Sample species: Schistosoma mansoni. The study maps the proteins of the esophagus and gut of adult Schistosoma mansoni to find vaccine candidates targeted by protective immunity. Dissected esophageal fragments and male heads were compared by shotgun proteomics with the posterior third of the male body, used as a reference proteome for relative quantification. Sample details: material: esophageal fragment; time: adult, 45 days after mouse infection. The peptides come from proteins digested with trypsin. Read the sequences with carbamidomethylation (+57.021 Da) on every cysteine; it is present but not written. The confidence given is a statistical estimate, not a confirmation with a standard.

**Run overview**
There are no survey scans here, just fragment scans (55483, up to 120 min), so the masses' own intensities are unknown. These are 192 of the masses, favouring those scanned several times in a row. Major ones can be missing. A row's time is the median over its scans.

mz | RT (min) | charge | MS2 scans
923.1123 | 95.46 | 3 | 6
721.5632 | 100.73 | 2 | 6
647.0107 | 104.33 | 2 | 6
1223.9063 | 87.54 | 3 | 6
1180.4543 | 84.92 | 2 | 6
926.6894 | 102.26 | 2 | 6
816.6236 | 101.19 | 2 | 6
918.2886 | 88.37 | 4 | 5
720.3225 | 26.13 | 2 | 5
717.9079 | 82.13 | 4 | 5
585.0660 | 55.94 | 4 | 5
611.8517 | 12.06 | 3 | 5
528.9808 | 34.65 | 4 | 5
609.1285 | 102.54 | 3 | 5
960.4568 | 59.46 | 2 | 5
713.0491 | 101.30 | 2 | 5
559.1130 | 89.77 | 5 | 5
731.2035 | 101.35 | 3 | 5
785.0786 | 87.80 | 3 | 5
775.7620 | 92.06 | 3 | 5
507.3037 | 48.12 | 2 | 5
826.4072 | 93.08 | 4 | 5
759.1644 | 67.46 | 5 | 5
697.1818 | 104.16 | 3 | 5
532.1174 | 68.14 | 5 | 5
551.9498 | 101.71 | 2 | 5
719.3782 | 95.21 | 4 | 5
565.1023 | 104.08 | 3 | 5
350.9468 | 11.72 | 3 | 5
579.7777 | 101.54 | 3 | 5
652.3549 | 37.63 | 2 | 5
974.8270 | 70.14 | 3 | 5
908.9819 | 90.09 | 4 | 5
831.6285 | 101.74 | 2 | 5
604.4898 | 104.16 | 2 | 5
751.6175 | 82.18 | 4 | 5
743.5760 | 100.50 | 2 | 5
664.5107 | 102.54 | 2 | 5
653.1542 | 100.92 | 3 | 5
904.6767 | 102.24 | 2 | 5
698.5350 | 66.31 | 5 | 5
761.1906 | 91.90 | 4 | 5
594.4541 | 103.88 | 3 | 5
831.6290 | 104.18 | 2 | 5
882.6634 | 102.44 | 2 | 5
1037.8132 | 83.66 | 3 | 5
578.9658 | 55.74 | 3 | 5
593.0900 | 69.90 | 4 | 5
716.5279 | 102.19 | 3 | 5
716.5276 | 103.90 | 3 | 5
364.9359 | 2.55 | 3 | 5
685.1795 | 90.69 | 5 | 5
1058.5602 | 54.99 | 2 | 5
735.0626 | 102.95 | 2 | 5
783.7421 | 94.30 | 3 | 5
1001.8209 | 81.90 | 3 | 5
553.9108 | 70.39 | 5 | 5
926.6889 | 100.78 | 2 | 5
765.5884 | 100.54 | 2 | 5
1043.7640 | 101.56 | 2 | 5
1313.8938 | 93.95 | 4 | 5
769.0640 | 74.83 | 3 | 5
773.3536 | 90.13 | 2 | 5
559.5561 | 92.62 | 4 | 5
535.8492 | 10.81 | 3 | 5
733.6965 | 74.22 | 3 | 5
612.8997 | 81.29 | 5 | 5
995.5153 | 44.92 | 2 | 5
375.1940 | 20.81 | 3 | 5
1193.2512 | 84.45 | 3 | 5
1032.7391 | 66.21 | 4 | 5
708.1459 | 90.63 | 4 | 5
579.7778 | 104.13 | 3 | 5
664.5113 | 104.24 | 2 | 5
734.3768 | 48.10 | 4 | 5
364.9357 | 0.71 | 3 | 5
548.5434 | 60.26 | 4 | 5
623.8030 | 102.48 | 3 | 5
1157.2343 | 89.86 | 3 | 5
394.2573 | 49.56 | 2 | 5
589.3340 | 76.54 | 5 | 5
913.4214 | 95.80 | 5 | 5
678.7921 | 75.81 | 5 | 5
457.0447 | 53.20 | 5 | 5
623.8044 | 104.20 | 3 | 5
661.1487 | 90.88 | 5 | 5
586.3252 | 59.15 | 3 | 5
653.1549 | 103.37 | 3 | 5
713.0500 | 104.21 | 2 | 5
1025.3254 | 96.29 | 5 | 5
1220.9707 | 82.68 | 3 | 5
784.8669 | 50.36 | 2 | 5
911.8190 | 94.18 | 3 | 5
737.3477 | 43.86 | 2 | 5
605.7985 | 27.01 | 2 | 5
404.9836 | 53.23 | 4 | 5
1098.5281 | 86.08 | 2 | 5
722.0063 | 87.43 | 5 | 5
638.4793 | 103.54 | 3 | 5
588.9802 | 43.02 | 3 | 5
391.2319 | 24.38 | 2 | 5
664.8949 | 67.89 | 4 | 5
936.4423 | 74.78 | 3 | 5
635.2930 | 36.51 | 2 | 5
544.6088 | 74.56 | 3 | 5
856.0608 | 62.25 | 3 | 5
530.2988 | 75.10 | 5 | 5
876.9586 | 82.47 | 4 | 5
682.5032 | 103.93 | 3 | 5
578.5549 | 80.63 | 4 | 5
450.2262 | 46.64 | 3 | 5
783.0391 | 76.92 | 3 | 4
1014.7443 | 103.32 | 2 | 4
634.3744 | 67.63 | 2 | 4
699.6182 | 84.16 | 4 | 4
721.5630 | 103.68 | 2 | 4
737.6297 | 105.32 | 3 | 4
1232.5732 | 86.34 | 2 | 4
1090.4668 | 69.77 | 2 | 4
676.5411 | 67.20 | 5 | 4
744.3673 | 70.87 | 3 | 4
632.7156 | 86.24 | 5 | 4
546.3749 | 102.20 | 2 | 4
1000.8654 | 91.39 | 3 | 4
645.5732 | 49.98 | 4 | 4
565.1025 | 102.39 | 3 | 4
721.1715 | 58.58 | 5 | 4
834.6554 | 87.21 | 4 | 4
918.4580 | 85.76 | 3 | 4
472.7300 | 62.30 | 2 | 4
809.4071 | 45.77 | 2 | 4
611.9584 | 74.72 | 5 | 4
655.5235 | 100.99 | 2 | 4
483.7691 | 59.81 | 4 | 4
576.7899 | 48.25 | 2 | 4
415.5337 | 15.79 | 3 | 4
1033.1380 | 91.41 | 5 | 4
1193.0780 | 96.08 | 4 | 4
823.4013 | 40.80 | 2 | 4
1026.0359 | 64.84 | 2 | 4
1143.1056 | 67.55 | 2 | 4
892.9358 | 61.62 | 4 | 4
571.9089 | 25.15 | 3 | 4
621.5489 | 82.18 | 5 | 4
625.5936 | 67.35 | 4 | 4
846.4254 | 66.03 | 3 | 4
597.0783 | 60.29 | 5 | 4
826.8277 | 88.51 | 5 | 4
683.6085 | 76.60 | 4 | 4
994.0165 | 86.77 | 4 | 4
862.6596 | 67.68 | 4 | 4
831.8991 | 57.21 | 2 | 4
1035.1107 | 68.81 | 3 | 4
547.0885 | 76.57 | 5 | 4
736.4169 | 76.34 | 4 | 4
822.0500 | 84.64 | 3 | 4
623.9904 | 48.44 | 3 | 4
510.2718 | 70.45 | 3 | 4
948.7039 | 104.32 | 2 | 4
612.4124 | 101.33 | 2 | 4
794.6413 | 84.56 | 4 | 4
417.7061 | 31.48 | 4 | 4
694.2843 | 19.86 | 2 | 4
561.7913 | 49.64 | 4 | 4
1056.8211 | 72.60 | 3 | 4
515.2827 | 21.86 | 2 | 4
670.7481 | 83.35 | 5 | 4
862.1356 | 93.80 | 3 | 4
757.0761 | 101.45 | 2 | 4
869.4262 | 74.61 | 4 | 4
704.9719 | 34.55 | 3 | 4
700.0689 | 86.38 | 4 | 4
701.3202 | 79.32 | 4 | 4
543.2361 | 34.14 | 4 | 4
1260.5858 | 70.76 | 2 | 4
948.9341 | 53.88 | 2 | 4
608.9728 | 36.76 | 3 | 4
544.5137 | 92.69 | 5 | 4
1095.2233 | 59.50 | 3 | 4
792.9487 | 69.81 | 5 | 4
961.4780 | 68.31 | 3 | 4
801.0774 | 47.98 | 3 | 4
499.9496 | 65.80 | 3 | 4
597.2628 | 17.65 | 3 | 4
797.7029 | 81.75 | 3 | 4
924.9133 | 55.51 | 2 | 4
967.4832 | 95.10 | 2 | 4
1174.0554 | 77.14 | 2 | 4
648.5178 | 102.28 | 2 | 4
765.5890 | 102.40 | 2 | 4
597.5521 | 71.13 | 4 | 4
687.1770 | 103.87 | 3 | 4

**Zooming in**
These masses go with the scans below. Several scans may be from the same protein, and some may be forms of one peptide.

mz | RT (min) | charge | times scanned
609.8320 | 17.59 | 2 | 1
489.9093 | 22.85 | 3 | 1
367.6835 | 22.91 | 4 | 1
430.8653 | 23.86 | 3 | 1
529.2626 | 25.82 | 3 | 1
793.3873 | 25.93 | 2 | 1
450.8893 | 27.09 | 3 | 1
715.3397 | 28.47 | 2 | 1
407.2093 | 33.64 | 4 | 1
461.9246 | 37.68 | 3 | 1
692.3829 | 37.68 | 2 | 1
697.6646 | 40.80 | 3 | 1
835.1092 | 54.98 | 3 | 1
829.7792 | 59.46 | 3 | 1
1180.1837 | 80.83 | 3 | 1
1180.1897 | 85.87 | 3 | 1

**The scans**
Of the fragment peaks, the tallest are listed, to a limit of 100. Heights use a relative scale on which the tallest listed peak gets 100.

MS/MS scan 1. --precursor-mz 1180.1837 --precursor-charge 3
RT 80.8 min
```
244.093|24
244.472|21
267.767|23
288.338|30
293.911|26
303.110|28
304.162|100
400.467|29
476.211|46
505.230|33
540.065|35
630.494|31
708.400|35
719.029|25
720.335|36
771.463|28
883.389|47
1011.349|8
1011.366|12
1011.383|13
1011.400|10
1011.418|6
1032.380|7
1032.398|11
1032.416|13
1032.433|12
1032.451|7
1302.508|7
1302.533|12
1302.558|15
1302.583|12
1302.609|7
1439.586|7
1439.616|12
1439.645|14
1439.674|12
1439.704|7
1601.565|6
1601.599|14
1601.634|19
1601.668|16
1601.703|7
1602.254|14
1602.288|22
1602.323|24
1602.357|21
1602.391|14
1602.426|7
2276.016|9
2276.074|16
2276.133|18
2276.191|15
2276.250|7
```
Annotated peaks:
244.093	b2
304.162	y2
476.211	y4
720.335	y6
1439.645	y12
Peptide candidates: {"NEVAQQYLFDASEAEAWM[Oxidation]GEQELYLMGDER": "low"}
From: Spectrin beta chain (A0A3Q0KNV9), if the peptide is right

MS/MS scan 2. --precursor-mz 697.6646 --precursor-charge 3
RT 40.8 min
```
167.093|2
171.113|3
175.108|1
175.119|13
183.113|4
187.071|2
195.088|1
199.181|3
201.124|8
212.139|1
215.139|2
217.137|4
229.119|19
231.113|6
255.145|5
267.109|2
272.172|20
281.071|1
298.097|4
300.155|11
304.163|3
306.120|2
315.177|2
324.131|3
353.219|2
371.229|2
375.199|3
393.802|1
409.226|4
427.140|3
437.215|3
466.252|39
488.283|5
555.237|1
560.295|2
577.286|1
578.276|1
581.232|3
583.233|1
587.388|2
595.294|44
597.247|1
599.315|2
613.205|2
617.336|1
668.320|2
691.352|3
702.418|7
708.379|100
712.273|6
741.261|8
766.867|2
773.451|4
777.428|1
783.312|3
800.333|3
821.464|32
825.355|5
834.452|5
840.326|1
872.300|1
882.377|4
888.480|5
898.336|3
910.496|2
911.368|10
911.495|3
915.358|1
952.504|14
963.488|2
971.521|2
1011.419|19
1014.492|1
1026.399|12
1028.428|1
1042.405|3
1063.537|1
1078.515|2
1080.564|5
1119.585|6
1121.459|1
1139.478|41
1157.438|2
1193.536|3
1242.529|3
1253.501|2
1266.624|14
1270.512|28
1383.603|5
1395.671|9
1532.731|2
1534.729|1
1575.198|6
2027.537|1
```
Annotated peaks:
167.093	int GH-28
171.113	int AV
175.119	y1
187.071	int DA
195.088	int GH
201.124	a2
229.119	b2
255.145	y2-17
267.109	int HE
272.172	y2
298.097	int CH
300.155	b3
306.120	int HEG-18
324.131	int HEG
427.140	int CHE
437.215	int LEGH
466.252	y4
577.286	y5-18
595.294	y5
691.352	y6-17
708.379	y6
766.867	y13^2
821.464	y7
825.355	b7
882.377	b8
952.504	y8
1011.419	b9
1063.537	y9-17
1080.564	y9
1121.459	b10-18
1139.478	b10
1242.529	a11
1253.501	b11-17
1266.624	y11
1270.512	b11
1383.603	b12
1395.671	y12
1532.731	y13
Peptide candidates: {"IDAVCHEGEQMILEGHPR": "high"}
From: Spectrin beta chain (A0A3Q0KNV9)

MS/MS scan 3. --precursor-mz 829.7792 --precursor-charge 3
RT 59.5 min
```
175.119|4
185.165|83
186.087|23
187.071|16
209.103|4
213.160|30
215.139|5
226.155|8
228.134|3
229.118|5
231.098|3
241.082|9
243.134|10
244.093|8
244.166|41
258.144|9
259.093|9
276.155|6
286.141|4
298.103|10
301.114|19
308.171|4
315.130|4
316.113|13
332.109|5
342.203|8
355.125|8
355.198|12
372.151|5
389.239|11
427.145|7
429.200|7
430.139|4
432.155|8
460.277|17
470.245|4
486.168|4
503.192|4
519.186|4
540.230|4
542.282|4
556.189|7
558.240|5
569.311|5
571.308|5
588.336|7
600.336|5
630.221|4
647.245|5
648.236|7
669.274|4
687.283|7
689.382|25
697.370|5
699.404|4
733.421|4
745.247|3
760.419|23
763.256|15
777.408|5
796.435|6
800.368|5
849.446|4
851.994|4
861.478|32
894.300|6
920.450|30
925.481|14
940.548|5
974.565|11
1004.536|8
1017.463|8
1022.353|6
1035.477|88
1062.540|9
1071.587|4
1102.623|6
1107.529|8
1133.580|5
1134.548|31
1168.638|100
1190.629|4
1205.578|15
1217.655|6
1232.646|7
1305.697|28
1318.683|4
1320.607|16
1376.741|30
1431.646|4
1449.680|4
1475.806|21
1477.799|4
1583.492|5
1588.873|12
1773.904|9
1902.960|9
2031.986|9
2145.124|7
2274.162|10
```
Annotated peaks:
185.165	a2
213.160	b2
226.155	y2-18
244.166	y2
298.103	int EEG-18
308.171	int VAH
316.113	int EEG
342.203	b3
355.198	y3-18
429.200	int IEEG
470.245	int PMLQ
569.311	int PMLQV
600.336	y5
697.370	int PMLQVQ
699.404	y6
940.548	y8
1071.587	y9
1168.638	y10
1305.697	y11
1376.741	y12
1475.806	y13
Peptide candidates: {"VIEEGEELIVAHPMLQVQVEPK": "high"}
From: Spectrin beta chain (A0A3Q0KNV9)

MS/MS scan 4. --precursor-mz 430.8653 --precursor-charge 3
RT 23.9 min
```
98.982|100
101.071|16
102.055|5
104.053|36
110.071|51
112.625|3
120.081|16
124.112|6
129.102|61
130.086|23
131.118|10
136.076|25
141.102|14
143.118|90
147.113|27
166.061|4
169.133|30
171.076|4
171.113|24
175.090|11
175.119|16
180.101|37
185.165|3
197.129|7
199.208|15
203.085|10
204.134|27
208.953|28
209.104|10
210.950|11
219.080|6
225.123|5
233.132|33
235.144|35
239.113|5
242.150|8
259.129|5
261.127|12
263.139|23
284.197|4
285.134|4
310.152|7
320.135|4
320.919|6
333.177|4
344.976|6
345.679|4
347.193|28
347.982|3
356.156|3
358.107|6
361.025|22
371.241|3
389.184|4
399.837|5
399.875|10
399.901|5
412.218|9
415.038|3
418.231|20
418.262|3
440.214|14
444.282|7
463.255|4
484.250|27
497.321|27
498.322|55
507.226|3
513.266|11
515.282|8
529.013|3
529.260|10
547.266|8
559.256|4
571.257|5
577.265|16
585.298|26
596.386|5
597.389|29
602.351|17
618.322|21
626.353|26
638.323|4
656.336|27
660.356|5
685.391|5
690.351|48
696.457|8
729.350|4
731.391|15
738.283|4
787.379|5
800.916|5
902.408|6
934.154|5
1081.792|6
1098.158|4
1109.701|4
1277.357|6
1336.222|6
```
Annotated peaks:
101.071	Q immonium
102.055	E immonium
104.053	M immonium
110.071	H immonium
129.102	y1-18
130.086	y1-17
147.113	y1
197.129	b2-64
233.132	a2
259.129	y2-17
261.127	b2
310.152	int ATH
347.193	y3
389.184	b3
440.214	b4-64
484.250	y4
507.226	y9-17^2
571.257	b5-64
585.298	y5
638.323	y6-18
656.336	y6
787.379	y7
902.408	y8
Peptide candidates: {"M[Oxidation]LQDMATHAEK": "high"}
From: Spectrin beta chain (A0A3Q0KNV9)

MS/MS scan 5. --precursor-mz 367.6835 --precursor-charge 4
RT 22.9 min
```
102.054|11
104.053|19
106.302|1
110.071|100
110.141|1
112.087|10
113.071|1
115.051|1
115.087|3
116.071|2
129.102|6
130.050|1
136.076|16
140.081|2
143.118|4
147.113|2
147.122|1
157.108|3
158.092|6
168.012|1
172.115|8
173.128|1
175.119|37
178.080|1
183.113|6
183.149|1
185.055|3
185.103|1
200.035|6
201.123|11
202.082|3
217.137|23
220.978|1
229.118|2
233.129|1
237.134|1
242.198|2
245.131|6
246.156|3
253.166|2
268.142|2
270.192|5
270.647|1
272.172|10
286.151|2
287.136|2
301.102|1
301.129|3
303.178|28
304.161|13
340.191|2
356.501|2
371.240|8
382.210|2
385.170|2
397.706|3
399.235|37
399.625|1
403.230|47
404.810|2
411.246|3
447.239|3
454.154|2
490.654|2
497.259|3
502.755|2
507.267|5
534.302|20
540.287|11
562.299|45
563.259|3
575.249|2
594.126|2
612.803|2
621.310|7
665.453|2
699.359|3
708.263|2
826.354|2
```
Annotated peaks:
102.054	E immonium
104.053	M immonium
110.071	H immonium
112.087	R-17 immonium
157.108	y1-18
158.092	y1-17
175.119	y1
217.137	a2
245.131	b2
272.172	y2
340.191	y5^2
397.706	y6^2
411.246	y3-17
447.239	y7^2
502.755	y8-18^2
575.249	b5
Peptide candidates: {"MLSNEVDNHRPR": "high"}
From: Spectrin beta chain (A0A3Q0KNV9)

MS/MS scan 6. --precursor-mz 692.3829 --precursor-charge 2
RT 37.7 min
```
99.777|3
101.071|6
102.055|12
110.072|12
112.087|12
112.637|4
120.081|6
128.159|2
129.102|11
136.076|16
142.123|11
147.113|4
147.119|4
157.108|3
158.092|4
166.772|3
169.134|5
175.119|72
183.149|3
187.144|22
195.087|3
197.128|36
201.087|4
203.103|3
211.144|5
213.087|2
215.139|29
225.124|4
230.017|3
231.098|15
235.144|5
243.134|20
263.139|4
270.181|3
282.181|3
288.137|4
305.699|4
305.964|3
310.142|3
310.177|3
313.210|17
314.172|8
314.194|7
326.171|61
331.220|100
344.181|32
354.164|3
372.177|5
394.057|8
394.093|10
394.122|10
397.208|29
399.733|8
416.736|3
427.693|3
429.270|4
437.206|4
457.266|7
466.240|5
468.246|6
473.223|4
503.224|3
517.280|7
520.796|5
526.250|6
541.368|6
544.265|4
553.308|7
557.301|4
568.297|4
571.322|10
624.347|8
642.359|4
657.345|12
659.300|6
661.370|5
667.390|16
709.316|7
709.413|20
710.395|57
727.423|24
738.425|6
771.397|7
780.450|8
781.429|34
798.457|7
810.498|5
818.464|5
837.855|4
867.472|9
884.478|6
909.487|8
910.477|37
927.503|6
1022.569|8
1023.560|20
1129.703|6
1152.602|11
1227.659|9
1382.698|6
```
Annotated peaks:
102.055	E immonium
112.087	R-17 immonium
157.108	y1-18
158.092	y1-17
175.119	y1
183.149	int PL-28
187.144	a2
197.128	b2-18
201.087	int EA
203.103	int TE-28
211.144	int PL
213.087	int TE-18
215.139	b2
225.124	int EL-18
231.098	int TE
243.134	int EL
282.181	int APL
313.210	y2-18
314.172	int LEA
314.194	y2-17
326.171	b3-18
331.220	y2
344.181	b3
354.164	int ELE-18
372.177	int ELE
397.208	int PLAD
399.733	y7^2
429.270	a4
457.266	b4
473.223	int TELE
517.280	y4
520.796	y9^2
553.308	int PLADR
568.297	b5-18
657.345	b6
709.413	y6-18
710.395	y6-17
727.423	y6
780.450	y7-18
781.429	y7-17
798.457	y7
909.487	y8-18
910.477	y8-17
927.503	y8
1022.569	y9-18
1023.560	y9-17
1152.602	y10-17
Peptide candidates: {"LTELEAPLADRR": "high"}
From: Spectrin beta chain (A0A3Q0KNV9)

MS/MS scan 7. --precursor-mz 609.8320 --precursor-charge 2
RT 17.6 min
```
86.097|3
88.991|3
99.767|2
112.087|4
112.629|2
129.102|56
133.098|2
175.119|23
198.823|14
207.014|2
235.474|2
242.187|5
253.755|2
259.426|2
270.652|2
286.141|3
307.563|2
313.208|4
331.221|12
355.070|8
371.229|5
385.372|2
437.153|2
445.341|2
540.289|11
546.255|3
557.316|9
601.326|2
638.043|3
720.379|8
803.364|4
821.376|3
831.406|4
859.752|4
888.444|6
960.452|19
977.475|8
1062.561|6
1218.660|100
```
Annotated peaks:
86.097	L/I immonium
112.087	R-17 immonium
175.119	y1
242.187	b2
313.208	y2-18
331.221	y2
371.229	b3
540.289	y4-17
557.316	y4
601.326	p-17^2
720.379	y5
831.406	y6-17
888.444	b7
960.452	y7-17
977.475	y7
1218.660	p
Peptide candidates: {"LKEQYPERR": "high"}
From: Spectrin beta chain (A0A3Q0KNV9)

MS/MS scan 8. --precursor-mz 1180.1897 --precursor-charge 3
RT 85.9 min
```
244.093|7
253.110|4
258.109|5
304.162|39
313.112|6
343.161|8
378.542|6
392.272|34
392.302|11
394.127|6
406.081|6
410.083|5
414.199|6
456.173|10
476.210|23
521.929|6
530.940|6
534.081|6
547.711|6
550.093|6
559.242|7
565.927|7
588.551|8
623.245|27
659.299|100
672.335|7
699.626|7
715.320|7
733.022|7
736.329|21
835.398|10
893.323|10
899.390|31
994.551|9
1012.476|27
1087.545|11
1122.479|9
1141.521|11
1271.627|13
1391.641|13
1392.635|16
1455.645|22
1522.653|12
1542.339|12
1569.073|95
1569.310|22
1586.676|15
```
Annotated peaks:
244.093	b2
304.162	y2
343.161	b3
414.199	b4
476.210	y4
623.245	y5
672.335	y6-64
736.329	y6
835.398	y7-64
899.390	y7
1012.476	y8
1141.521	y9
1391.641	y12-64
1392.635	y12-64+i
1455.645	y12
1586.676	y13
Peptide candidates: {"NEVAQQYLFDASEAEAWMGEQELYLM[Oxidation]GDER": "fairly high"}
From: Spectrin beta chain (A0A3Q0KNV9)

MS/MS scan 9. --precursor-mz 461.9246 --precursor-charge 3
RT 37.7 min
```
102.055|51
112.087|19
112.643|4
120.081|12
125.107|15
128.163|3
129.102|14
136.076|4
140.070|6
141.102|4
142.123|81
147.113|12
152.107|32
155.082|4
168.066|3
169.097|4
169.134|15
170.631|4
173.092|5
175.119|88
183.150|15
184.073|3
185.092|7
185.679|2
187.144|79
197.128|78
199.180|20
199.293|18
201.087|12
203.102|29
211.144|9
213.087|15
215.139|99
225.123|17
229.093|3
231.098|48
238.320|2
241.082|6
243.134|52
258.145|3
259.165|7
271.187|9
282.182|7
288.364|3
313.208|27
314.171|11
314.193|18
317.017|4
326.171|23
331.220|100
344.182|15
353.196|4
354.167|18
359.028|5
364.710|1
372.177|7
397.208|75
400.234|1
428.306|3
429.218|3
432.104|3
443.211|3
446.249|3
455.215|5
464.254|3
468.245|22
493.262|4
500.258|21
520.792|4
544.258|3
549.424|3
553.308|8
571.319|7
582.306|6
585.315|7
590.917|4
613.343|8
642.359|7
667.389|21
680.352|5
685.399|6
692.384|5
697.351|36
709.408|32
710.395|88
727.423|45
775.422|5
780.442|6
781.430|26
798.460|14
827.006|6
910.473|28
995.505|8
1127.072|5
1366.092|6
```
Same neutral mass as scan 6, at another charge and at about the same time. Shared peaks include scan 6's b2, b3, y1, y2, y6, y7 and y9^2.
Annotated peaks:
102.055	E immonium
112.087	R-17 immonium
141.102	int AP-28
169.097	int AP
173.092	int EA-28
175.119	y1
183.150	int PL-28
187.144	a2
197.128	b2-18
201.087	int EA
203.102	int TE-28
211.144	int PL
213.087	int TE-18
215.139	b2
225.123	int EL-18
231.098	int TE
243.134	int EL
282.182	int APL
313.208	y2-18
314.171	int LEA
314.193	y2-17
326.171	b3-18
331.220	y2
344.182	b3
354.167	int ELE-18
372.177	int ELE
397.208	int PLAD
429.218	y3-17
443.211	int ELEA
446.249	y3
464.254	y8^2
500.258	y4-17
520.792	y9^2
553.308	int PLADR
585.315	y10^2
613.343	y5-17
692.384	p^2
709.408	y6-18
710.395	y6-17
727.423	y6
780.442	y7-18
781.430	y7-17
798.460	y7
910.473	y8-17
Peptide candidates: {"LTELEAPLADRR": "high"}
From: Spectrin beta chain (A0A3Q0KNV9)

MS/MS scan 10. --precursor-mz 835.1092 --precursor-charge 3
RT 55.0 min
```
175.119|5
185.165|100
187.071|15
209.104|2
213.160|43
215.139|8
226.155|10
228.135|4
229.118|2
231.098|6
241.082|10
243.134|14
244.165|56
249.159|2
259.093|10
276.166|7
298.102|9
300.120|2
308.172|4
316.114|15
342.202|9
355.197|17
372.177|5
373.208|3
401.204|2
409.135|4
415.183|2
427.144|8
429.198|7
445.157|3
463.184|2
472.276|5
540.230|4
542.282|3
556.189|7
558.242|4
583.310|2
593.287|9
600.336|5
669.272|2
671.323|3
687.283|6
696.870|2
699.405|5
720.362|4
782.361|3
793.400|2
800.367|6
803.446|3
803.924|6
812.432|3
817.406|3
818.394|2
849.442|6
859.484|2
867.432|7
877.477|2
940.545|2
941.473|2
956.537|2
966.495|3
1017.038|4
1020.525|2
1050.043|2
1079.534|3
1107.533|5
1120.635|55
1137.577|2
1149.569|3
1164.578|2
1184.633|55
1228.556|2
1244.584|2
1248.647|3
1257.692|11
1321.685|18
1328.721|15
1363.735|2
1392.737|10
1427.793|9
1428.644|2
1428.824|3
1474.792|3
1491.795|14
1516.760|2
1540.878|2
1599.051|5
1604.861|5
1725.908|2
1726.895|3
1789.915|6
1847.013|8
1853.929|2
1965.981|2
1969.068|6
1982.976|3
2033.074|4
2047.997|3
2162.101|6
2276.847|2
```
Relative to scan 3, this peptide measures about 15.99 Da heavier. Shared peaks include that scan's b2, b3, y2, y5, y6 and y8. Moved by the same mass: that scan's y10 to 1184.633, y11 to 1321.685, y12 to 1392.737, y13 to 1491.795.
Annotated peaks:
185.165	a2
187.071	int EG
209.104	int AH
213.160	b2
215.139	int IE-28
226.155	y2-18
228.135	int QV
229.118	int VE
231.098	int EE-28
241.082	int EE-18
243.134	int IE
244.165	y2
259.093	int EE
298.102	int EEG-18
308.172	int VAH
316.114	int EEG
342.202	b3
355.197	y3-18
372.177	int IEE
373.208	y3
429.198	int IEEG
445.157	int EEGE
472.276	y4
583.310	y5-17
600.336	y5
696.870	y12^2
699.405	y6
859.484	y15^2
940.545	y8
1017.038	y18^2
1120.635	y10-64
1137.577	y20-17^2
1184.633	y10
1257.692	y11-64
1321.685	y11
1392.737	y12
1427.793	y13-64
1491.795	y13
1540.878	y14-64
1847.013	y16
1969.068	y18-64
2033.074	y18
2162.101	y19
Peptide candidates: {"VIEEGEELIVAHPM[Oxidation]LQVQVEPK": "high"}
From: Spectrin beta chain (A0A3Q0KNV9)

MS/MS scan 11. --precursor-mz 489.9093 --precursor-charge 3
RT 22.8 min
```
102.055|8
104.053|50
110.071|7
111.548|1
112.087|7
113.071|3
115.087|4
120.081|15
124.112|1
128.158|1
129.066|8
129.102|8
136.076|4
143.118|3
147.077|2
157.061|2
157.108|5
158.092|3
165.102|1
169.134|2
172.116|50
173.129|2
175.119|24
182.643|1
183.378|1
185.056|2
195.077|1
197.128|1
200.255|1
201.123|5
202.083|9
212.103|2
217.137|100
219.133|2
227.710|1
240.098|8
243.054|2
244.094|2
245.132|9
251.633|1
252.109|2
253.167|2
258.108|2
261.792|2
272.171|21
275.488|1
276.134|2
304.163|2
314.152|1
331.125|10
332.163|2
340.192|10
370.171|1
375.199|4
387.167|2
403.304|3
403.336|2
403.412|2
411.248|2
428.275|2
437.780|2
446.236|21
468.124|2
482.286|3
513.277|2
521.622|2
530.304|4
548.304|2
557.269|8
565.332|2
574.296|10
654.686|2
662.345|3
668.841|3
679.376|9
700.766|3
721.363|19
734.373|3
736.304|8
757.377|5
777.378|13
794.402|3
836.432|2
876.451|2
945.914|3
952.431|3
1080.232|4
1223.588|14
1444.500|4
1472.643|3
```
Same neutral mass as scan 5, in a different charge state and at about the same time. The peaks in common include that scan's b2, y1, y2 and y5^2.
Annotated peaks:
102.055	E immonium
104.053	M immonium
110.071	H immonium
112.087	R-17 immonium
157.108	y1-18
158.092	y1-17
173.129	int LS-28
175.119	y1
201.123	int LS
202.083	int SN
217.137	a2
244.094	int NE
245.132	b2
252.109	int NH
272.171	y2
314.152	b3-18
331.125	int SNE
332.163	b3
340.192	y5^2
411.248	y3-17
428.275	y3
548.304	y4-17
565.332	y4
662.345	y5-17
668.841	y11^2
679.376	y5
777.378	y6-17
794.402	y6
876.451	y7-17
1223.588	y10
Peptide candidates: {"MLSNEVDNHRPR": "high"}
From: Spectrin beta chain (A0A3Q0KNV9)
Probable second peptide in the scan: EQFQAAER/2 at m/z 489.74, with b2 258.108, y2 304.163, y3 375.199, y4 446.236, y5 574.296, y6 721.363

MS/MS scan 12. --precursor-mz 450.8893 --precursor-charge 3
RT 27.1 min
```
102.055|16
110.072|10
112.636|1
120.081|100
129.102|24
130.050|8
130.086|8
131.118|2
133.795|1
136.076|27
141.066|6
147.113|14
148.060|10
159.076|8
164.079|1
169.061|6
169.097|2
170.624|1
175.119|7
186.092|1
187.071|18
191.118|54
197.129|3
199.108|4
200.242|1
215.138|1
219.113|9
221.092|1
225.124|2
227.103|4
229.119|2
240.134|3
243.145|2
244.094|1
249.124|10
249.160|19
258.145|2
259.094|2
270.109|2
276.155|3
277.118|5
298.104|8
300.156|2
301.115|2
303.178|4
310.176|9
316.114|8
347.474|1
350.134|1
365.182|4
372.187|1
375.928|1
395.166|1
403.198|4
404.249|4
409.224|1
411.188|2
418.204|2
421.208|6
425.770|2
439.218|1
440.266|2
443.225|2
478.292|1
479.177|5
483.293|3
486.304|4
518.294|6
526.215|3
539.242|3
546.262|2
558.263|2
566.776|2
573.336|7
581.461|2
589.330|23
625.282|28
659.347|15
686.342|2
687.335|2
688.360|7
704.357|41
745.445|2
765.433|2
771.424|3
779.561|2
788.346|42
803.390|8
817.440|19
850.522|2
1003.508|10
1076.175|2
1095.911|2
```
Annotated peaks:
102.055	E immonium
120.081	F immonium
129.102	y1-18
130.086	y1-17
147.113	y1
159.076	int EG-28
169.061	int EG-18
187.071	int EG
191.118	a2
219.113	b2
229.119	int LD
243.145	int NK
249.124	int FE-28
258.145	y2-18
276.155	y2
277.118	int FE
298.104	int EGE-18
300.156	int GEL
301.115	int DAN
316.114	int EGE
372.187	int NKE
404.249	y3
409.224	y7^2
443.225	int ANKE
518.294	y4
558.263	y10-17^2
566.776	y10^2
589.330	y5
686.342	y6-18
687.335	y6-17
704.357	y6
817.440	y7
1003.508	y9
Peptide candidates: {"AFEGELDANKEK": "high"}
From: Spectrin beta chain (A0A3Q0KNV9)

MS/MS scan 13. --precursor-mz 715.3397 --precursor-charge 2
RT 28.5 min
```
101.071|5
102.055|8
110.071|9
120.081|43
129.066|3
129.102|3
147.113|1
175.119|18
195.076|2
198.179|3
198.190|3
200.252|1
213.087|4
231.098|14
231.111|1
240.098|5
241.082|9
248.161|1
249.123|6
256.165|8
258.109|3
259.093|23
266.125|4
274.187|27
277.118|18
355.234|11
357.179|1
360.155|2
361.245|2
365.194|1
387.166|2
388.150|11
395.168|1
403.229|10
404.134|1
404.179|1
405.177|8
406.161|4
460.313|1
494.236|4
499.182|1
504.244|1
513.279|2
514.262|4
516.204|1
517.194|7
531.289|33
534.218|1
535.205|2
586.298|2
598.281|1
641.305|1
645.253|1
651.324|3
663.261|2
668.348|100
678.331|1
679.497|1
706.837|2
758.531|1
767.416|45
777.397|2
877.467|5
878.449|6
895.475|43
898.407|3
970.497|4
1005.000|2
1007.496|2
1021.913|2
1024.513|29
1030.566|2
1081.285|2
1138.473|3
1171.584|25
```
Annotated peaks:
101.071	Q immonium
102.055	a1
110.071	H immonium
120.081	F immonium
175.119	y1
231.098	a2
240.098	int EQ-18
241.082	b2-18
249.123	int EF-28
258.109	int EQ
259.093	b2
266.125	int HQ
274.187	y2
277.118	int EF
357.179	int EQV
365.194	int QVH
387.166	int FEQ-18
388.150	b3-18
395.168	int HQE
403.229	y3
405.177	int FEQ
406.161	b3
494.236	int EQVH
504.244	y8-17^2
513.279	y4-18
514.262	y4-17
517.194	b4-18
531.289	y4
534.218	int EFEQ
535.205	b4
586.298	y9^2
645.253	b5-18
651.324	y5-17
663.261	b5
668.348	y5
767.416	y6
877.467	y7-18
878.449	y7-17
895.475	y7
1007.496	y8-17
1024.513	y8
1138.473	b9-18
1171.584	y9
Peptide candidates: {"EEFEQVHQEVR": "high"}
From: Spectrin beta chain (A0A3Q0KNV9)

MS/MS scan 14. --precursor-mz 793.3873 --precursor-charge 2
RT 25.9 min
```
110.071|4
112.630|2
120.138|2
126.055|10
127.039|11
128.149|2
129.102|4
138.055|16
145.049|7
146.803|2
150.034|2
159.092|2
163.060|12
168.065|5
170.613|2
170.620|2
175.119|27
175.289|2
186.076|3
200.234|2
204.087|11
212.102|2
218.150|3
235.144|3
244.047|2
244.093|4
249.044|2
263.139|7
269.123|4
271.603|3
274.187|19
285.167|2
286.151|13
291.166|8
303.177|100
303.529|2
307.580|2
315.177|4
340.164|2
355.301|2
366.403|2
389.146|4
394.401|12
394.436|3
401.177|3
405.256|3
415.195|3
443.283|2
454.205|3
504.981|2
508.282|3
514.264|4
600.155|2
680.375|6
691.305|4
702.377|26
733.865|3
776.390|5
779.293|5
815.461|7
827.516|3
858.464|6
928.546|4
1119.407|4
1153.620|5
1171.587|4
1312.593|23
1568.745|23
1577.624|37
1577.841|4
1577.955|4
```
Relative to scan 13, this peptide measures about 156.10 Da heavier. The peaks in common include scan 13's y1, y2 and y9. Shifted by that mass: that scan's b2 to 415.195 (b3 here), b4 to 691.305 (b5 here).
Annotated peaks:
110.071	H immonium
175.119	y1
269.123	b2-17
274.187	y2
286.151	b2
401.177	b6-18^2
415.195	b3
514.264	y4-17
691.305	b5
1171.587	y9
1312.593	b10
Peptide candidates: {"REEFEQVHQEVR": "fairly high"}
From: Spectrin beta chain (A0A3Q0KNV9)

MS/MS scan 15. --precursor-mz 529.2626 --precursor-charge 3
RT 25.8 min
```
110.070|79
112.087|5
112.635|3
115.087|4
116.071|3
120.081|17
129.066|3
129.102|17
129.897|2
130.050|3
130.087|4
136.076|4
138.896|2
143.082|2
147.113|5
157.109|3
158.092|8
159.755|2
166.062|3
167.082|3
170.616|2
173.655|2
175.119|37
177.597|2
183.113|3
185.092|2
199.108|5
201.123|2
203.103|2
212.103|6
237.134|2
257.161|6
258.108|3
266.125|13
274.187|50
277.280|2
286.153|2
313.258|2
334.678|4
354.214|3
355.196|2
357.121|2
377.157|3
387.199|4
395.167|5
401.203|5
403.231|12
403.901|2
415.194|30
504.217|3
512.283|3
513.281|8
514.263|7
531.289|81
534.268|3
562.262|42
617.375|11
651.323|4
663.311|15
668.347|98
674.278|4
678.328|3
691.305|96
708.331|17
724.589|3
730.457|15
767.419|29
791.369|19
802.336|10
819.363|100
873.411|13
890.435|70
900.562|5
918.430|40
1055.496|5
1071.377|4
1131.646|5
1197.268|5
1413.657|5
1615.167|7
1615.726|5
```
The same neutral mass as scan 14, at another charge and at about the same time. Recurring here: scan 14's b2, b3, b5, y1 and y2.
Annotated peaks:
110.070	H immonium
112.087	R-17 immonium
120.081	F immonium
157.109	y1-18
158.092	y1-17
175.119	y1
237.134	int VH
257.161	y2-17
258.108	int EQ
266.125	int HQ
274.187	y2
286.153	b2
334.678	y5^2
377.157	int HQE-18
387.199	a3
395.167	int HQE
403.231	y3
415.194	b3
513.281	y4-18
514.263	y4-17
531.289	y4
534.268	a4
562.262	b4
651.323	y5-17
663.311	a5
668.347	y5
674.278	b5-17
691.305	b5
767.419	y6
791.369	a6
802.336	b6-17
819.363	b6
890.435	a7
918.430	b7
1055.496	b8
Peptide candidates: {"REEFEQVHQEVR": "high"}
From: Spectrin beta chain (A0A3Q0KNV9)

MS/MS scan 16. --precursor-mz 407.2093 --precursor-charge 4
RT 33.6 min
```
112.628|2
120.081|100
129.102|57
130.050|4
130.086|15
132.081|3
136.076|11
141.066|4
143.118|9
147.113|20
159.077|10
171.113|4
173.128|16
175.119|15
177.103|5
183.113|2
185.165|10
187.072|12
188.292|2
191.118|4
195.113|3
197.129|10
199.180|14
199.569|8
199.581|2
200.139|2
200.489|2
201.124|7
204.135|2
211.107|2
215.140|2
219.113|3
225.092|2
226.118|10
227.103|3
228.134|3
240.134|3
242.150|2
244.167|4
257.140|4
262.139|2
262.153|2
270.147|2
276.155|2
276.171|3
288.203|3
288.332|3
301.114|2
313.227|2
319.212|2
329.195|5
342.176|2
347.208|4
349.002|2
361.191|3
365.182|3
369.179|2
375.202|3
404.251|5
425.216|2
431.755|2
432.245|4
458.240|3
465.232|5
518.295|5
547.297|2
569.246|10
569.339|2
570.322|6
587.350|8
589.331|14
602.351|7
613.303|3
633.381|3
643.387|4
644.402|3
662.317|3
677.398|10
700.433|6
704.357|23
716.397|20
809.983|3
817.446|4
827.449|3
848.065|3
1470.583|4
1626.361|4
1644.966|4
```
Against scan 12, this peptide measures about 275.16 Da heavier. Recurring here: that scan's y1, y2, y3, y4, y5, y6 and y7.
Annotated peaks:
120.081	F immonium
129.102	y1-18
130.086	y1-17
147.113	y1
276.155	y2
276.171	b2
301.114	int DAN
319.212	a3
329.195	b3-18
347.208	b3
404.251	y3
465.232	y8-17^2
518.295	y4
589.331	y5
704.357	y6
817.446	y7
Peptide candidates: {"FKAFEGELDANKEK": "high"}
From: Spectrin beta chain (A0A3Q0KNV9)

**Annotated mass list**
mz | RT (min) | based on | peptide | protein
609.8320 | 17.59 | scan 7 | LKEQYPERR | Spectrin beta chain (A0A3Q0KNV9)
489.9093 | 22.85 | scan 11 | MLSNEVDNHRPR | Spectrin beta chain (A0A3Q0KNV9)
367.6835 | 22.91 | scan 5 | MLSNEVDNHRPR | Spectrin beta chain (A0A3Q0KNV9)
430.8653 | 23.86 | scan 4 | M[Oxidation]LQDMATHAEK | Spectrin beta chain (A0A3Q0KNV9)
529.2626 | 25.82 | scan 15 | REEFEQVHQEVR | Spectrin beta chain (A0A3Q0KNV9)
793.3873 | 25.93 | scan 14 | REEFEQVHQEVR | Spectrin beta chain (A0A3Q0KNV9)
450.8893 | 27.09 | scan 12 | AFEGELDANKEK | Spectrin beta chain (A0A3Q0KNV9)
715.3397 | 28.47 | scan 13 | EEFEQVHQEVR | Spectrin beta chain (A0A3Q0KNV9)
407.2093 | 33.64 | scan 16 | FKAFEGELDANKEK | Spectrin beta chain (A0A3Q0KNV9)
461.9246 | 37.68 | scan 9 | LTELEAPLADRR | Spectrin beta chain (A0A3Q0KNV9)
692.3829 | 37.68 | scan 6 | LTELEAPLADRR | Spectrin beta chain (A0A3Q0KNV9)
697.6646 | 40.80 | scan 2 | IDAVCHEGEQMILEGHPR | Spectrin beta chain (A0A3Q0KNV9)
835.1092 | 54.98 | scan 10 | VIEEGEELIVAHPM[Oxidation]LQVQVEPK | Spectrin beta chain (A0A3Q0KNV9)
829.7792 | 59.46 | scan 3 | VIEEGEELIVAHPMLQVQVEPK | Spectrin beta chain (A0A3Q0KNV9)
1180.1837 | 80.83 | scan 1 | NEVAQQYLFDASEAEAWM[Oxidation]GEQELYLMGDER (uncertain) | Spectrin beta chain (A0A3Q0KNV9), if the peptide is right
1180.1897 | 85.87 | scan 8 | NEVAQQYLFDASEAEAWMGEQELYLM[Oxidation]GDER | Spectrin beta chain (A0A3Q0KNV9)

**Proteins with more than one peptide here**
- Scans 2, 3, 4, 5, 6, 7, 8, 9, 10, 11, 12, 13, 14, 15 and 16: 11 peptides of Spectrin beta chain (A0A3Q0KNV9). These scans cover residues 1321-1334, 1338-1359, 1444-1474, 1477-1488, 1540-1569 and 1601-1630 of its 2340 residues. Scan 1 may belong here too.